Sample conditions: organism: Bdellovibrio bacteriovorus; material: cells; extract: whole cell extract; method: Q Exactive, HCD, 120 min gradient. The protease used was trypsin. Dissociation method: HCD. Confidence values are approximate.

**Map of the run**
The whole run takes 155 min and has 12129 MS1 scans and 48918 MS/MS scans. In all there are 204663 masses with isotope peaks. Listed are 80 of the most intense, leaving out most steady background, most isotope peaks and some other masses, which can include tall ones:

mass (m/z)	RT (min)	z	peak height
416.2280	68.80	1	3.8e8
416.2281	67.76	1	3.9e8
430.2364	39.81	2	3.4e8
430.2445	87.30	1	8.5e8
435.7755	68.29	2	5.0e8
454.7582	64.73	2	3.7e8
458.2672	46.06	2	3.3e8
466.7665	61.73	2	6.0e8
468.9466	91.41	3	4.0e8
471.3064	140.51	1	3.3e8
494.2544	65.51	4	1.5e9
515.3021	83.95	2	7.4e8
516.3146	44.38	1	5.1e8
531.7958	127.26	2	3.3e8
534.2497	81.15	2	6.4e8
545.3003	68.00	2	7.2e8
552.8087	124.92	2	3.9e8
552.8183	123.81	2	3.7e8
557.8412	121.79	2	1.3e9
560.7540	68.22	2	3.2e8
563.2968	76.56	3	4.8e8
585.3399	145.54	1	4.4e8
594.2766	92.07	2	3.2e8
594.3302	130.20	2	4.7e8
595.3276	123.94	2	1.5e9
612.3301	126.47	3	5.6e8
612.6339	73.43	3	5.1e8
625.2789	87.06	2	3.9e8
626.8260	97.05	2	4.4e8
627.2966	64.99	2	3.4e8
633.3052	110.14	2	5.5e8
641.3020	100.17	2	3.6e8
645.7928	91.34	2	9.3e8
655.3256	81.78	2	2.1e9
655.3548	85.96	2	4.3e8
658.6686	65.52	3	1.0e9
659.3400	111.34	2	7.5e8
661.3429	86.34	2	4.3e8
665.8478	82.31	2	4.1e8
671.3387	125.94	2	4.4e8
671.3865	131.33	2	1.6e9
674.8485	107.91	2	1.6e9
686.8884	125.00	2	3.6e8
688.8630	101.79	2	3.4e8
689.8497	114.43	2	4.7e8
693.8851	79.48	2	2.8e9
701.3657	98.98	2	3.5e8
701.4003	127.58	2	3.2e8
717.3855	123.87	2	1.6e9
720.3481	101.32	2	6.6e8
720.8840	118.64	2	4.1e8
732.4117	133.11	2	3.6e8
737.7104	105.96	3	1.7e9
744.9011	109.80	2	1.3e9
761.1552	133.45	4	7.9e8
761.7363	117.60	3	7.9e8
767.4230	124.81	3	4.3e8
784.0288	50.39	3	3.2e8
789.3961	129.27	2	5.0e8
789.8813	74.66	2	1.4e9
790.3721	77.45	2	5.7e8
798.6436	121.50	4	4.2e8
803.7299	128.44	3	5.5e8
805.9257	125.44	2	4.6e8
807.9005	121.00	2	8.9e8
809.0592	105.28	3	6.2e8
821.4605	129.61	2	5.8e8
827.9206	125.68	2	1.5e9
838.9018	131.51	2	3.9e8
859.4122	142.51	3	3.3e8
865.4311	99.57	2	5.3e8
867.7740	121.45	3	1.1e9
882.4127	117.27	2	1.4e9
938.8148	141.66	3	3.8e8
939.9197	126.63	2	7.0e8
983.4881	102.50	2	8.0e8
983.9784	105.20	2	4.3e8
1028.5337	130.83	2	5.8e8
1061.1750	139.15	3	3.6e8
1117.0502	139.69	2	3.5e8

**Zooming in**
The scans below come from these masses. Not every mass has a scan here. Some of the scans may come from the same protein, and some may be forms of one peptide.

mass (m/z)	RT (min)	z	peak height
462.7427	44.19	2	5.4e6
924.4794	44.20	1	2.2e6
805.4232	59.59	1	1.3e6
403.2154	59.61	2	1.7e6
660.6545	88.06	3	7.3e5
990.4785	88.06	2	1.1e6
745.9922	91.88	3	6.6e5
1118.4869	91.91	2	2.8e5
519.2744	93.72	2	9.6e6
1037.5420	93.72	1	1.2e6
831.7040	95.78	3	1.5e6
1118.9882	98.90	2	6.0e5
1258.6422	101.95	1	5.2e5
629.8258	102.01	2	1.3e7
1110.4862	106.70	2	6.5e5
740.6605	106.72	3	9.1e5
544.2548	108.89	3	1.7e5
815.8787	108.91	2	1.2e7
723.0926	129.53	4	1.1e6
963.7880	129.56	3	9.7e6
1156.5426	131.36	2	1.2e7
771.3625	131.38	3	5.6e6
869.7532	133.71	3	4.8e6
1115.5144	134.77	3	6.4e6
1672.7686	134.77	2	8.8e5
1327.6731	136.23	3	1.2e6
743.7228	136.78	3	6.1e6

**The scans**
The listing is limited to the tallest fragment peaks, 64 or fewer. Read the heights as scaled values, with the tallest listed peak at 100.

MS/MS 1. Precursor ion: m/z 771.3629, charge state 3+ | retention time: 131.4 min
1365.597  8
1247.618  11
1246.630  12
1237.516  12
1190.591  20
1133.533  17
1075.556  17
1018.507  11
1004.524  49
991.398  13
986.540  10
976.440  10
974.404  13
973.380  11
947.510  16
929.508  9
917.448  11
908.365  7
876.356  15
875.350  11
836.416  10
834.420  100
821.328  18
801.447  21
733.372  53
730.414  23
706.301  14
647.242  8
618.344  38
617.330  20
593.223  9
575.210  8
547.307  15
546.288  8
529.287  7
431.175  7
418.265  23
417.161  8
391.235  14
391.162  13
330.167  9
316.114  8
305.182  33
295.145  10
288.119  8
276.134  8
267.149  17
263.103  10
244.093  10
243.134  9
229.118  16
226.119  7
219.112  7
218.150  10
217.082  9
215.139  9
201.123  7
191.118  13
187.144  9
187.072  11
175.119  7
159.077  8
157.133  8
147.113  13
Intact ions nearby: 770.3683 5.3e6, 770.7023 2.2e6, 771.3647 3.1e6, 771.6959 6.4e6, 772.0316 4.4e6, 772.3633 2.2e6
Ion assignments:
ion	m/z
y_1	147.113
y_2	218.150
y_3	305.182
y_4	418.265
y_5	547.307
y_6	618.344
y_7	733.372
y_8	834.420
y_9	947.510
y_10	1004.524
y_11	1075.556
y_12	1190.591
b_3	276.134
b_4	391.162
b_6	593.223
b_7	706.301
b_8	821.328
b_9	908.365
b_12	1237.516
b_14	1365.597
y_2-NH3	201.123
y_11-H2O^2	529.287
b_6-H2O	575.210
b_10-H2O	991.398
int SA	159.077
int DA	187.072
int TL-CO	187.144
int TL	215.139
int TD	217.082
int DL	229.118
int EL	243.134
int DAG	244.093
int FD	263.103
int TDA	288.119
int DAE	316.114
int TLD	330.167
int TDAE	417.161
int DSDL	431.175
Candidate peptides:
  AGFDSDLDSTLDAGLTDAELSAK - 99%

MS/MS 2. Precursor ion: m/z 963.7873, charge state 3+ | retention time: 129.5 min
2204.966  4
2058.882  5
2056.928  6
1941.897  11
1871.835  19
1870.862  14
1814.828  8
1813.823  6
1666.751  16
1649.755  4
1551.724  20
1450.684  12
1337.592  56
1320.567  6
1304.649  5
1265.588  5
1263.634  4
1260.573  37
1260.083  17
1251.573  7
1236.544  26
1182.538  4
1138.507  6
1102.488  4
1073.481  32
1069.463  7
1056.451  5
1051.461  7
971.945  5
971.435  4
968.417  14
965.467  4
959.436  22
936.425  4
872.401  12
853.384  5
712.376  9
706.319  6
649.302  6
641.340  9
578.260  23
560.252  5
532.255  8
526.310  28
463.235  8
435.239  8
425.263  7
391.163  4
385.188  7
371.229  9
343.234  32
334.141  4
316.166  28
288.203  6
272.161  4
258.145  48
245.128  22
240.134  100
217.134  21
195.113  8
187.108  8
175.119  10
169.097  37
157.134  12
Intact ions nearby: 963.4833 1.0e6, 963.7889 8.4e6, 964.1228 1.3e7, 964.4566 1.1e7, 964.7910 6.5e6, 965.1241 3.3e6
Ion assignments:
ion	m/z
y_1	175.119
y_2	288.203
y_3	425.263
y_4	526.310
y_5	641.340
y_6	712.376
y_7	872.401
y_8	959.436
y_9	1073.481
y_10	1236.544
y_11	1337.592
y_12	1450.684
y_13	1551.724
y_14	1666.751
y_15	1813.823
y_17^2	971.435
y_19^2	1102.488
b_2	187.108
b_3	258.145
b_4	371.229
y_9-NH3	1056.451
y_11-NH3	1320.567
b_2-H2O	169.097
b_3-H2O	240.134
a_4	343.234
int PF-CO	217.134
int PF	245.128
int SAI	272.161
int PFA	316.166
int AFD	334.141
int FDAG	391.163
int PFAF	463.235
int PFAFD	578.260
int PFAFDA	649.302
y_15 iso1	1814.828
Candidate peptides:
  VSAIPFAFDAGFDTITYNSC(+57.02)ADTHLR - 99%

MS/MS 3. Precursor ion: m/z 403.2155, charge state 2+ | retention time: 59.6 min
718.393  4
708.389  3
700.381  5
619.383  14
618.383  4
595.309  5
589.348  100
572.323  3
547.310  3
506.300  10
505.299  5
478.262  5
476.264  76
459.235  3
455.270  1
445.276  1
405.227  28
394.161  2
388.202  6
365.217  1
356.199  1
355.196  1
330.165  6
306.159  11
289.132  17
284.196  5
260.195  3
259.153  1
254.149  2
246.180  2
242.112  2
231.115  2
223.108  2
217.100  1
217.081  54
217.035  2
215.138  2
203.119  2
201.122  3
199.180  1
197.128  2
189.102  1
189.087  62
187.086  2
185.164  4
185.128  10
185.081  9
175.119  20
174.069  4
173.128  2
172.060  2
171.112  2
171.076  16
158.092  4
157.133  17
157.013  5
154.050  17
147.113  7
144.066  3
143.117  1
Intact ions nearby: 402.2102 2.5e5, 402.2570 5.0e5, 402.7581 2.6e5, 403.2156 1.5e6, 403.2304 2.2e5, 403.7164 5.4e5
Ion assignments:
ion	m/z
y_1	175.119
y_2	306.159
y_3	405.227
y_4	476.264
y_5	589.348
y_6	718.393
b_2	217.081
b_3	330.165
y_1-NH3	158.092
y_2-NH3	289.132
y_3-NH3	388.202
y_4-NH3	459.235
y_5-NH3	572.323
y_6-H2O	700.381
a_2	189.087
int AV-CO	143.117
int LA-CO	157.133
int AV	171.112
int LA	185.128
int VM-CO	203.119
int VM	231.115
int LAV	284.196
Candidate peptides:
  SELAVMR - 99%

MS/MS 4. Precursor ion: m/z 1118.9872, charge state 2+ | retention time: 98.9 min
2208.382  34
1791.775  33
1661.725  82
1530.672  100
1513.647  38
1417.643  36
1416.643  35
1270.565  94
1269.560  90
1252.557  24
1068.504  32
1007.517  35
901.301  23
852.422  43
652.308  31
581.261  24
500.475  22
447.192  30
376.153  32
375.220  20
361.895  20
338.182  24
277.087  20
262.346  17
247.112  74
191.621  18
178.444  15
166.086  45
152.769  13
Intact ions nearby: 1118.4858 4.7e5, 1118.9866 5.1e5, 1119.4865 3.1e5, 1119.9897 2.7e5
Ion assignments:
ion	m/z
y_2	338.182
y_4	581.261
y_5	652.308
y_7	852.422
y_9	1068.504
y_11	1269.560
y_12	1416.643
y_13	1530.672
y_14	1661.725
b_2	247.112
b_3	376.153
b_4	447.192
y_11-NH3	1252.557
y_13-NH3	1513.647
int M(+15.99)E	277.087
y_11 iso1	1270.565
y_12 iso1	1417.643
Candidate peptides:
  VM(+15.99)EAQMNFNSSESLANEYR via the M+1 peak - 99%

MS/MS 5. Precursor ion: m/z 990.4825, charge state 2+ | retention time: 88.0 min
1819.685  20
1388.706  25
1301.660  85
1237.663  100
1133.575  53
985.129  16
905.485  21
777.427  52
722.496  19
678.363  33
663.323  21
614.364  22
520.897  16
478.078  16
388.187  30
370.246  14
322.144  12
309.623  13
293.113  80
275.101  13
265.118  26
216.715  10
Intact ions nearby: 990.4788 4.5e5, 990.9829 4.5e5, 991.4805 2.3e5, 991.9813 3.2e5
Ion assignments:
ion	m/z
y_6	678.363
y_7	777.427
y_9	905.485
y_11	1133.575
y_13	1301.660
y_14	1388.706
b_2	293.113
y_6-CH4SO	614.364
y_13-CH4SO	1237.663
b_2-H2O	275.101
b_3-H2O	388.187
a_2	265.118
Candidate peptides:
  EYLADSPANNGAVATM(+15.99)AIR - 90%

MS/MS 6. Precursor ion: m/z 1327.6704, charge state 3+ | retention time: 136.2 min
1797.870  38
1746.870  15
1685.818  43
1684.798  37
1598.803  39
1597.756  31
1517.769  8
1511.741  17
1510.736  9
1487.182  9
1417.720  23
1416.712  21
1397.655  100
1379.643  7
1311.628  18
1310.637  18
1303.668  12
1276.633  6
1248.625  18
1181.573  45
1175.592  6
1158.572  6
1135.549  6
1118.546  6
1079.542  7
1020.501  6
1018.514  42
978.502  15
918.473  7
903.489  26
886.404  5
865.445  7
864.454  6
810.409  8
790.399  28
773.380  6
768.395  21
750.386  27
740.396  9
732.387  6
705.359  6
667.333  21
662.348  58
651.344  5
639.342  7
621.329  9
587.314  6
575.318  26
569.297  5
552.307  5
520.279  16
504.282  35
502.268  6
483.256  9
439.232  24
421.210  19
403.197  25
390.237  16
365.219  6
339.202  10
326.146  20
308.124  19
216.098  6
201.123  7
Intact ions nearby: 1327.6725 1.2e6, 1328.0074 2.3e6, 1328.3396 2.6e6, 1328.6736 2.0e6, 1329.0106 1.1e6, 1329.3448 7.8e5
Ion assignments:
ion	m/z
y_4	390.237
y_5	504.282
y_6	575.318
y_7	662.348
y_8	790.399
y_9	903.489
y_10	1018.514
y_11	1181.573
y_12	1310.637
y_13	1397.655
y_14	1510.736
y_15	1597.756
y_16	1684.798
y_17	1797.870
y_21^2	1118.546
y_22^2	1175.592
b_3	308.124
b_4	421.210
b_5	520.279
b_6	667.333
b_7	768.395
b_8	865.445
b_13	1276.633
y_8-NH3	773.380
y_13-H2O	1379.643
y_28-NH3^2	1416.712
y_32-NH3^2	1598.803
b_4-H2O	403.197
b_5-H2O	502.268
b_7-H2O	750.386
b_9-H2O	918.473
a_7	740.396
int SL	201.123
int QS	216.098
int NNP	326.146
int PAPV	365.219
int PNNI	439.232
int PVSGAA	483.256
int PNNILS	639.342
Candidate peptides:
  GYSLVFTPAPVSGAAVNNPNNILSSISEYDLQSANGSVK - 99%

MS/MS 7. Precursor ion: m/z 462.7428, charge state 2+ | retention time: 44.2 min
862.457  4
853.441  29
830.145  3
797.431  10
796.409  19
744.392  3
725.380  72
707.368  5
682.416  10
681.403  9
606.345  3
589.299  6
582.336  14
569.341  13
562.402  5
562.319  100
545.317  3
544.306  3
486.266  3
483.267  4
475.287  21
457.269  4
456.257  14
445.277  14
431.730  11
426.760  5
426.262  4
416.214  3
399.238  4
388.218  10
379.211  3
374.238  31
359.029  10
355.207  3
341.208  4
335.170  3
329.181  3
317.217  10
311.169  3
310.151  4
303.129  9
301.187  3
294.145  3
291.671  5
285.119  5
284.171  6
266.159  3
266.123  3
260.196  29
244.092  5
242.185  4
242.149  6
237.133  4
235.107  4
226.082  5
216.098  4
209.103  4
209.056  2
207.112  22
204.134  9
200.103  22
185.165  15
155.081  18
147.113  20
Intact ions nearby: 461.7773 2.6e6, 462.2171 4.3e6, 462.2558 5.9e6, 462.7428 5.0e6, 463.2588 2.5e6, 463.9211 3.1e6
Ion assignments:
ion	m/z
y_1	147.113
y_2	260.196
y_3	317.217
y_4	374.238
y_5	475.287
y_6	562.319
y_7	725.380
y_9	853.441
b_3	200.103
y_2-H2O	242.185
y_6-H2O	544.306
y_7-H2O	707.368
int AY-CO	207.112
int TGG	216.098
int AY	235.107
int STGG	303.129
int TGGI	329.181
Candidate peptides:
  AGAYSTGGIK - 99%
Another precursor seems to contribute: AGIVHAGIGK (2+, m/z 461.78): y_2 204.134, b_3 242.149, y_5 445.277, y_6 582.336, y_7 681.403

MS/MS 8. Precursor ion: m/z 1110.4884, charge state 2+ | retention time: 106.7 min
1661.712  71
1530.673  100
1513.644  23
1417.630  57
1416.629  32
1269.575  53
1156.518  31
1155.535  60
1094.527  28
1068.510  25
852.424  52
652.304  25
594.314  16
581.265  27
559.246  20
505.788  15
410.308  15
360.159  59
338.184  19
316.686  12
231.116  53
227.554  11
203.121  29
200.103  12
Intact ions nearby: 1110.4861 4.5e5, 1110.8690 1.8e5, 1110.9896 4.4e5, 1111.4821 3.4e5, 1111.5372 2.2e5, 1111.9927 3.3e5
Ion assignments:
ion	m/z
y_2	338.184
y_4	581.265
y_5	652.304
y_7	852.424
y_9	1068.510
y_10	1155.535
y_11	1269.575
y_12	1416.629
y_13	1530.673
y_14	1661.712
b_2	231.116
b_3	360.159
b_5	559.246
y_13-NH3	1513.644
a_2	203.121
int AQ	200.103
Candidate peptides:
  VMEAQMNFNSSESLANEYR - 99%

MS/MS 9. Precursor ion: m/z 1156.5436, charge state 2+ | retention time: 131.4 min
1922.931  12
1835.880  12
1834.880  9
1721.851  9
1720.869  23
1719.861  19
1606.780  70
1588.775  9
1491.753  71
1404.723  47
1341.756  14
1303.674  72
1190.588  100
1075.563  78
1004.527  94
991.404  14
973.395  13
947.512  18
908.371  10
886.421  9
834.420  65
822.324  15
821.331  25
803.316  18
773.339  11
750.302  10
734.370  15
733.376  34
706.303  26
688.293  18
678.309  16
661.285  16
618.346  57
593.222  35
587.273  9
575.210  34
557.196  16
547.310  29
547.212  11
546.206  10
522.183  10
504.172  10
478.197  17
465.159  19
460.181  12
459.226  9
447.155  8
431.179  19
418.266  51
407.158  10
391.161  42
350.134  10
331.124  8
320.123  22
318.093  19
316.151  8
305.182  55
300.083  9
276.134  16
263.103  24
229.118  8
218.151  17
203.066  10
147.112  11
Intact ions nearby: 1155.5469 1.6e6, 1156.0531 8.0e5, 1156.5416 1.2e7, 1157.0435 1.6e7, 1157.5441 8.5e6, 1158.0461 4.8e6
Same neutral mass as scan 1, in a different charge state and at about the same time. Shared peaks include that scan's y_5, y_6, y_7, y_8, y_9, y_10, y_11 and y_12.
Ion assignments:
ion	m/z
y_1	147.112
y_2	218.151
y_3	305.182
y_4	418.266
y_5	547.310
y_6	618.346
y_7	733.376
y_8	834.420
y_9	947.512
y_10	1004.527
y_11	1075.563
y_12	1190.588
y_13	1303.674
y_14	1404.723
y_15	1491.753
y_16	1606.780
y_17	1719.861
y_18	1834.880
b_3	276.134
b_4	391.161
b_5	478.197
b_6	593.222
b_7	706.303
b_8	821.331
b_9	908.371
y_16-H2O	1588.775
b_5-H2O	460.181
b_6-H2O	575.210
b_7-H2O	688.293
b_8-H2O	803.316
b_10-H2O	991.404
a_7	678.309
int DS	203.066
int DL	229.118
int FD	263.103
int DSD-H2O	300.083
int SDL	316.151
int DSD	318.093
int GFD	320.123
int FDS	350.134
int GFDS	407.158
int DSDL	431.179
int FDSD	465.159
y_17 iso1	1720.869
y_18 iso1	1835.880
Candidate peptides:
  AGFDSDLDSTLDAGLTDAELSAK - 99%

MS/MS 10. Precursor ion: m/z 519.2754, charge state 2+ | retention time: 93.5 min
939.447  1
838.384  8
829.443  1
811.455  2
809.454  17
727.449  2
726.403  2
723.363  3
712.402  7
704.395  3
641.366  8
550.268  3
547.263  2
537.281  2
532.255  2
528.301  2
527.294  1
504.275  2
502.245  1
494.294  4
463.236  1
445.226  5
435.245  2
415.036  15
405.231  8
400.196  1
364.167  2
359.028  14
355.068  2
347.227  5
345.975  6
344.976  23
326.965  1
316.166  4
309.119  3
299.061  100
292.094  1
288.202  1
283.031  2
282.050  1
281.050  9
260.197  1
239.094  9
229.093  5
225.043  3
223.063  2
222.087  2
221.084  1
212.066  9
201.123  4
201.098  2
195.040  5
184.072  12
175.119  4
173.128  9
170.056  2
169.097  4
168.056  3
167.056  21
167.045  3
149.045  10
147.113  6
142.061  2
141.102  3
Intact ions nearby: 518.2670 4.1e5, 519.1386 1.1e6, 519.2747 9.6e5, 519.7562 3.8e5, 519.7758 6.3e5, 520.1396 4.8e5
Ion assignments:
ion	m/z
y_1	147.113
y_2	260.197
y_3	347.227
y_4	494.294
y_5	641.366
y_6	712.402
y_7	809.454
y_7^2	405.231
b_2	229.093
b_2-NH3	212.066
b_3-NH3	309.119
a_2	201.098
Candidate peptides:
  NNPAFFSIK - 99%

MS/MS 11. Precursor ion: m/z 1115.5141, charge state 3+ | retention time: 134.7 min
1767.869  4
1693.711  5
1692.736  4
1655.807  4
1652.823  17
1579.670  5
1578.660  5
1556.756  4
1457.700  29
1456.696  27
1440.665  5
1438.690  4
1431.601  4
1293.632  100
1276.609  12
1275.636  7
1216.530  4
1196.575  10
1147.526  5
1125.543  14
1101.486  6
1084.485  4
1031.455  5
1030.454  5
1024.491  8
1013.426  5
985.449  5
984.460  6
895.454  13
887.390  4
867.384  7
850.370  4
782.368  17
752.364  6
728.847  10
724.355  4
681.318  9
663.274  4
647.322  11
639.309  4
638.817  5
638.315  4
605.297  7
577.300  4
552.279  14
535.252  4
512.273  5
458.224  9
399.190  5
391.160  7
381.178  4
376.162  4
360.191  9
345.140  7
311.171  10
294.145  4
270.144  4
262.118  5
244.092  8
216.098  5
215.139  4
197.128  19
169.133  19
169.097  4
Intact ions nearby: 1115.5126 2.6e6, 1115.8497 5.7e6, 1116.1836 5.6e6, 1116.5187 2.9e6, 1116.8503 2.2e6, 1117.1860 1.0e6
Ion assignments:
ion	m/z
y_4	552.279
y_5	681.318
y_6	782.368
y_7	895.454
y_8	1024.491
y_9	1125.543
y_10	1196.575
y_11	1293.632
y_11^2	647.322
y_12	1456.696
y_12^2	728.847
y_14	1652.823
b_2	215.139
b_4	458.224
b_5	605.297
b_6	752.364
b_7	867.384
b_8	1030.454
b_9	1101.486
b_10	1216.530
b_12	1431.601
b_13	1578.660
b_14	1692.736
y_4-NH3	535.252
y_11-H2O	1275.636
y_11-NH3	1276.609
y_11-H2O^2	638.315
y_11-NH3^2	638.817
y_12-H2O	1438.690
b_2-H2O	197.128
b_3-H2O	311.171
b_7-NH3	850.370
b_8-NH3	1013.426
a_5	577.300
int PA	169.097
int TN	216.098
int NE	244.092
int NF	262.118
int PAT	270.144
int TNE	345.140
int PVY	360.191
int NFN	376.162
int NEF	391.160
int PATE	399.190
int PATEL	512.273
b_8 iso1	1031.455
y_12 iso1	1457.700
b_13 iso1	1579.670
Candidate peptides:
  LTNEFFDYADTNFNPVYPATELTENQYK - 99%

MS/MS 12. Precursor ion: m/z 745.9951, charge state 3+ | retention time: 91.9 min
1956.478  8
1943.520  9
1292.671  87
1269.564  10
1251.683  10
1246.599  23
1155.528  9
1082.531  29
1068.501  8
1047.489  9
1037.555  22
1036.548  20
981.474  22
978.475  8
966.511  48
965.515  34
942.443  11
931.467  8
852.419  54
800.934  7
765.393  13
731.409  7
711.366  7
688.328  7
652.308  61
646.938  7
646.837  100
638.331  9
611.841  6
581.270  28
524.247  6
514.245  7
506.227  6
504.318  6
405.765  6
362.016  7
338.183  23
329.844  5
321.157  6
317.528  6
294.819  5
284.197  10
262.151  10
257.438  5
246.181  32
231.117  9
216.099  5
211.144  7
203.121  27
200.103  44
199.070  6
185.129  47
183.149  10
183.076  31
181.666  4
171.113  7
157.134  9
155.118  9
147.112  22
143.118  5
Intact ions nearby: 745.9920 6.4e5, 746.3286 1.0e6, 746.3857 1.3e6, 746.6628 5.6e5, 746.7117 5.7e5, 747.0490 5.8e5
Relative to scan 8, the neutral mass is about 16.00 Da heavier. The peaks in common include scan 8's b_2, y_2, y_4, y_5, y_7, y_9, y_10 and y_11.
Ion assignments:
ion	m/z
y_2	338.183
y_4	581.270
y_5	652.308
y_6	765.393
y_7	852.419
y_8	981.474
y_9	1068.501
y_10	1155.528
y_11	1269.564
b_2	231.117
y_2-NH3	321.157
a_2	203.121
Candidate peptides:
  VMEAQM(+15.99)NFNSSESLANEYR - 95%

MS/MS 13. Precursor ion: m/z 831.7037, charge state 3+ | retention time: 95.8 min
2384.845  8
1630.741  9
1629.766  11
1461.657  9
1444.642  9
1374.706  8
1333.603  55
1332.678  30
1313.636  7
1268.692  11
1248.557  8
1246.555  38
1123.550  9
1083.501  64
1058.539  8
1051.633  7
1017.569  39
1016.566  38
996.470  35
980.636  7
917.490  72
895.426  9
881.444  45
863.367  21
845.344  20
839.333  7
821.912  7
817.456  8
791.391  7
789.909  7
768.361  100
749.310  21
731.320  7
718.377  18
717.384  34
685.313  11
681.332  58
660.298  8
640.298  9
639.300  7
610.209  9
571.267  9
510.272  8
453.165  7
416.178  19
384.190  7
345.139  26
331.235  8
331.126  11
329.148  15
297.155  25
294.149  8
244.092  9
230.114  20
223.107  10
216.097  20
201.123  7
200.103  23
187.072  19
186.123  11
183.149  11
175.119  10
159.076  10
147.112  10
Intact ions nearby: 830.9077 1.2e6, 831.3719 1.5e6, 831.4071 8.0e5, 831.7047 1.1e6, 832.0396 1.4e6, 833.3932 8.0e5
Ion assignments:
ion	m/z
y_1	175.119
y_4	510.272
y_6	681.332
y_7	768.361
y_8	881.444
y_9	996.470
y_10	1083.501
y_12	1333.603
y_13	1461.657
y_13^2	731.320
y_15	1629.766
b_2	230.114
b_3	345.139
b_4	416.178
b_8	863.367
b_12	1246.555
y_13-NH3	1444.642
b_7-H2O	685.313
b_8-H2O	845.344
int AS	159.076
int DA	187.072
int AQ	200.103
int SL	201.123
int QS	216.097
int QD	244.092
int PAQ	297.155
int PAQS	384.190
Candidate peptides:
  TQDASSLC(+57.02)PAQSYSDISGNATYR via the M+1 peak - 98%

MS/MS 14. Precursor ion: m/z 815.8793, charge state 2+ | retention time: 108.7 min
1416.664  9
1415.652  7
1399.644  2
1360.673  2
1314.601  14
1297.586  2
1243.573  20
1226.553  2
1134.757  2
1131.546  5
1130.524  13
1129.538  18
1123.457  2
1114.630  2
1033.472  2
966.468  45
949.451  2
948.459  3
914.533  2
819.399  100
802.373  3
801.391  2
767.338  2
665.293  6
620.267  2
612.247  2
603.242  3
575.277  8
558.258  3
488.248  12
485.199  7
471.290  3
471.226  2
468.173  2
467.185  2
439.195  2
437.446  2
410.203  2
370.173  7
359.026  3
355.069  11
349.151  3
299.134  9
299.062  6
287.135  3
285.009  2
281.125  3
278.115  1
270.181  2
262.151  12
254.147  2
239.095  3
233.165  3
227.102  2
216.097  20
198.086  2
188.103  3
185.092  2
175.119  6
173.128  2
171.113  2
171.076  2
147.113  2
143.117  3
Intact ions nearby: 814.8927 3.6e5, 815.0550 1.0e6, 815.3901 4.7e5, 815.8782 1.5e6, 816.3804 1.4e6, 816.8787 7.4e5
Ion assignments:
ion	m/z
y_1	175.119
y_2	262.151
y_4	488.248
y_5	575.277
y_7	819.399
y_7^2	410.203
y_8	966.468
y_9	1129.538
y_10	1243.573
y_11	1314.601
y_12	1415.652
b_2	216.097
b_6	665.293
y_7-H2O	801.391
y_7-NH3	802.373
y_8-H2O	948.459
y_10-NH3	1226.553
y_11-NH3	1297.586
b_2-H2O	198.086
b_3-H2O	299.134
b_4-H2O	370.173
b_5-NH3	485.199
a_2	188.103
int SP	185.092
int PE	227.102
int NY	278.115
int TAN	287.135
int ANY	349.151
int PFSPE	558.258
y_12 iso1	1416.664
Candidate peptides:
  NTTANYFPFSPESR - 99%

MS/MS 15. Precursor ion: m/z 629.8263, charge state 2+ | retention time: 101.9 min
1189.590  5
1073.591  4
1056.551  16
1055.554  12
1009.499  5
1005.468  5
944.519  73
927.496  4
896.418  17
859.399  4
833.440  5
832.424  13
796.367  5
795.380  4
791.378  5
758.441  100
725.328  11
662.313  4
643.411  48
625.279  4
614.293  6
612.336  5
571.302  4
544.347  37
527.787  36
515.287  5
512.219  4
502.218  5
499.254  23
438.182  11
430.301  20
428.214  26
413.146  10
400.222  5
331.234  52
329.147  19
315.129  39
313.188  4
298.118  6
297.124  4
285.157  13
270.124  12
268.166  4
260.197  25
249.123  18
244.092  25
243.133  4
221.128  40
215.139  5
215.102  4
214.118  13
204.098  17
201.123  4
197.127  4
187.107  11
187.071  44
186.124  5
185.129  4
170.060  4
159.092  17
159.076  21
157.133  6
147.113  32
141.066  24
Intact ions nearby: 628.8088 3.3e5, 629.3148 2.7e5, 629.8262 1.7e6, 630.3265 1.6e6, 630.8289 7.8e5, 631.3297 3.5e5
Ion assignments:
ion	m/z
y_1	147.113
y_2	260.197
y_3	331.234
y_4	430.301
y_5	544.347
y_6	643.411
y_7	758.441
y_8	944.519
b_2	187.071
b_3	315.129
y_8-NH3	927.496
y_9-NH3	1055.554
y_9-H2O^2	527.787
a_2	159.076
int AL-CO	157.133
int AL	185.129
int VN-CO	186.124
int DV-CO	187.107
int VN	214.118
int DV	215.102
int DQ	244.092
int NVA	285.157
int VNV	313.188
int DVN	329.147
int DVNV	428.214
imm. W	159.092
Candidate peptides:
  ADQWDVNVALK - 99%

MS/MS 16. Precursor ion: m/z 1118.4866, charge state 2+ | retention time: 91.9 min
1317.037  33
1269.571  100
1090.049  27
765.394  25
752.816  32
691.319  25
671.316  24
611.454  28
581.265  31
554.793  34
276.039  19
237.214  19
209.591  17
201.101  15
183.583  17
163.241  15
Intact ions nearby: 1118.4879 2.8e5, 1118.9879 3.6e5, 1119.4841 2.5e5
Ion assignments:
ion	m/z
y_4	581.265
y_6	765.394
y_11	1269.571
Candidate peptides:
  VMEAQM(+15.99)NFNSSESLANEYR - 35%
  VM(+15.99)EAQMNFNSSESLANEYR - 20%
The fragments leave the site open.

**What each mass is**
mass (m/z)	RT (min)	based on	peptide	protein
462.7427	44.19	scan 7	AGAYSTGGIK	Uncharacterized protein (Q6MGZ3)
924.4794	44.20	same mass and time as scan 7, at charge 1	AGAYSTGGIK	Uncharacterized protein (Q6MGZ3)
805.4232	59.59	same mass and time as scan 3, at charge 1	SELAVMR	Uncharacterized protein (Q6MGZ3)
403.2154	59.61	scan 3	SELAVMR	Uncharacterized protein (Q6MGZ3)
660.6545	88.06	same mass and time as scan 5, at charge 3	EYLADSPANNGAVATM(+15.99)AIR	Uncharacterized protein (Q6MGZ3)
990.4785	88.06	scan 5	EYLADSPANNGAVATM(+15.99)AIR	Uncharacterized protein (Q6MGZ3)
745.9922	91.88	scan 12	VMEAQM(+15.99)NFNSSESLANEYR	Uncharacterized protein (Q6MGZ3)
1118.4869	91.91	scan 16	VMEAQM(+15.99)NFNSSESLANEYR (only a guess)	Uncharacterized protein (Q6MGZ3), if the peptide is right
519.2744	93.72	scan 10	NNPAFFSIK	Uncharacterized protein (Q6MGZ3)
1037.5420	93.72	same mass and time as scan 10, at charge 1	NNPAFFSIK	Uncharacterized protein (Q6MGZ3)
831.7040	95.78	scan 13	TQDASSLC(+57.02)PAQSYSDISGNATYR via the M+1 peak	Uncharacterized protein (Q6MGZ3)
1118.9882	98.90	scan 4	VM(+15.99)EAQMNFNSSESLANEYR via the M+1 peak	Uncharacterized protein (Q6MGZ3)
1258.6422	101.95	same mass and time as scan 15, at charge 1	ADQWDVNVALK	Uncharacterized protein (Q6MGZ3)
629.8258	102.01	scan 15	ADQWDVNVALK	Uncharacterized protein (Q6MGZ3)
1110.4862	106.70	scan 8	VMEAQMNFNSSESLANEYR	Uncharacterized protein (Q6MGZ3)
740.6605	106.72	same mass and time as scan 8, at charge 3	VMEAQMNFNSSESLANEYR	Uncharacterized protein (Q6MGZ3)
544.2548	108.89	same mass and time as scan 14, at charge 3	NTTANYFPFSPESR	Uncharacterized protein (Q6MGZ3)
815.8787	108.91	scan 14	NTTANYFPFSPESR	Uncharacterized protein (Q6MGZ3)
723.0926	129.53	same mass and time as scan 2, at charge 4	VSAIPFAFDAGFDTITYNSC(+57.02)ADTHLR	Uncharacterized protein (Q6MGZ3)
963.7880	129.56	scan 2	VSAIPFAFDAGFDTITYNSC(+57.02)ADTHLR	Uncharacterized protein (Q6MGZ3)
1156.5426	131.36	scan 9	AGFDSDLDSTLDAGLTDAELSAK	Uncharacterized protein (Q6MGZ3)
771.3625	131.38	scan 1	AGFDSDLDSTLDAGLTDAELSAK	Uncharacterized protein (Q6MGZ3)
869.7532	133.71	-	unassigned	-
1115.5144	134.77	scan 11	LTNEFFDYADTNFNPVYPATELTENQYK	Uncharacterized protein (Q6MGZ3)
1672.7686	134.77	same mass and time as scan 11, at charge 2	LTNEFFDYADTNFNPVYPATELTENQYK	Uncharacterized protein (Q6MGZ3)
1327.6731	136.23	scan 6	GYSLVFTPAPVSGAAVNNPNNILSSISEYDLQSANGSVK	Uncharacterized protein (Q6MGZ3)
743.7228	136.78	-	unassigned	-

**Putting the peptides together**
- Scans 1, 2, 3, 4, 5, 6, 7, 8, 9, 10, 11, 12, 13, 14 and 15: 12 peptides of Uncharacterized protein (Bd3772, Q6MGZ3). These scans cover residues 56-78, 87-178, 219-251, 290-328, 341-370 and 375-385 of its 441 residues. Scan 16 may belong here too.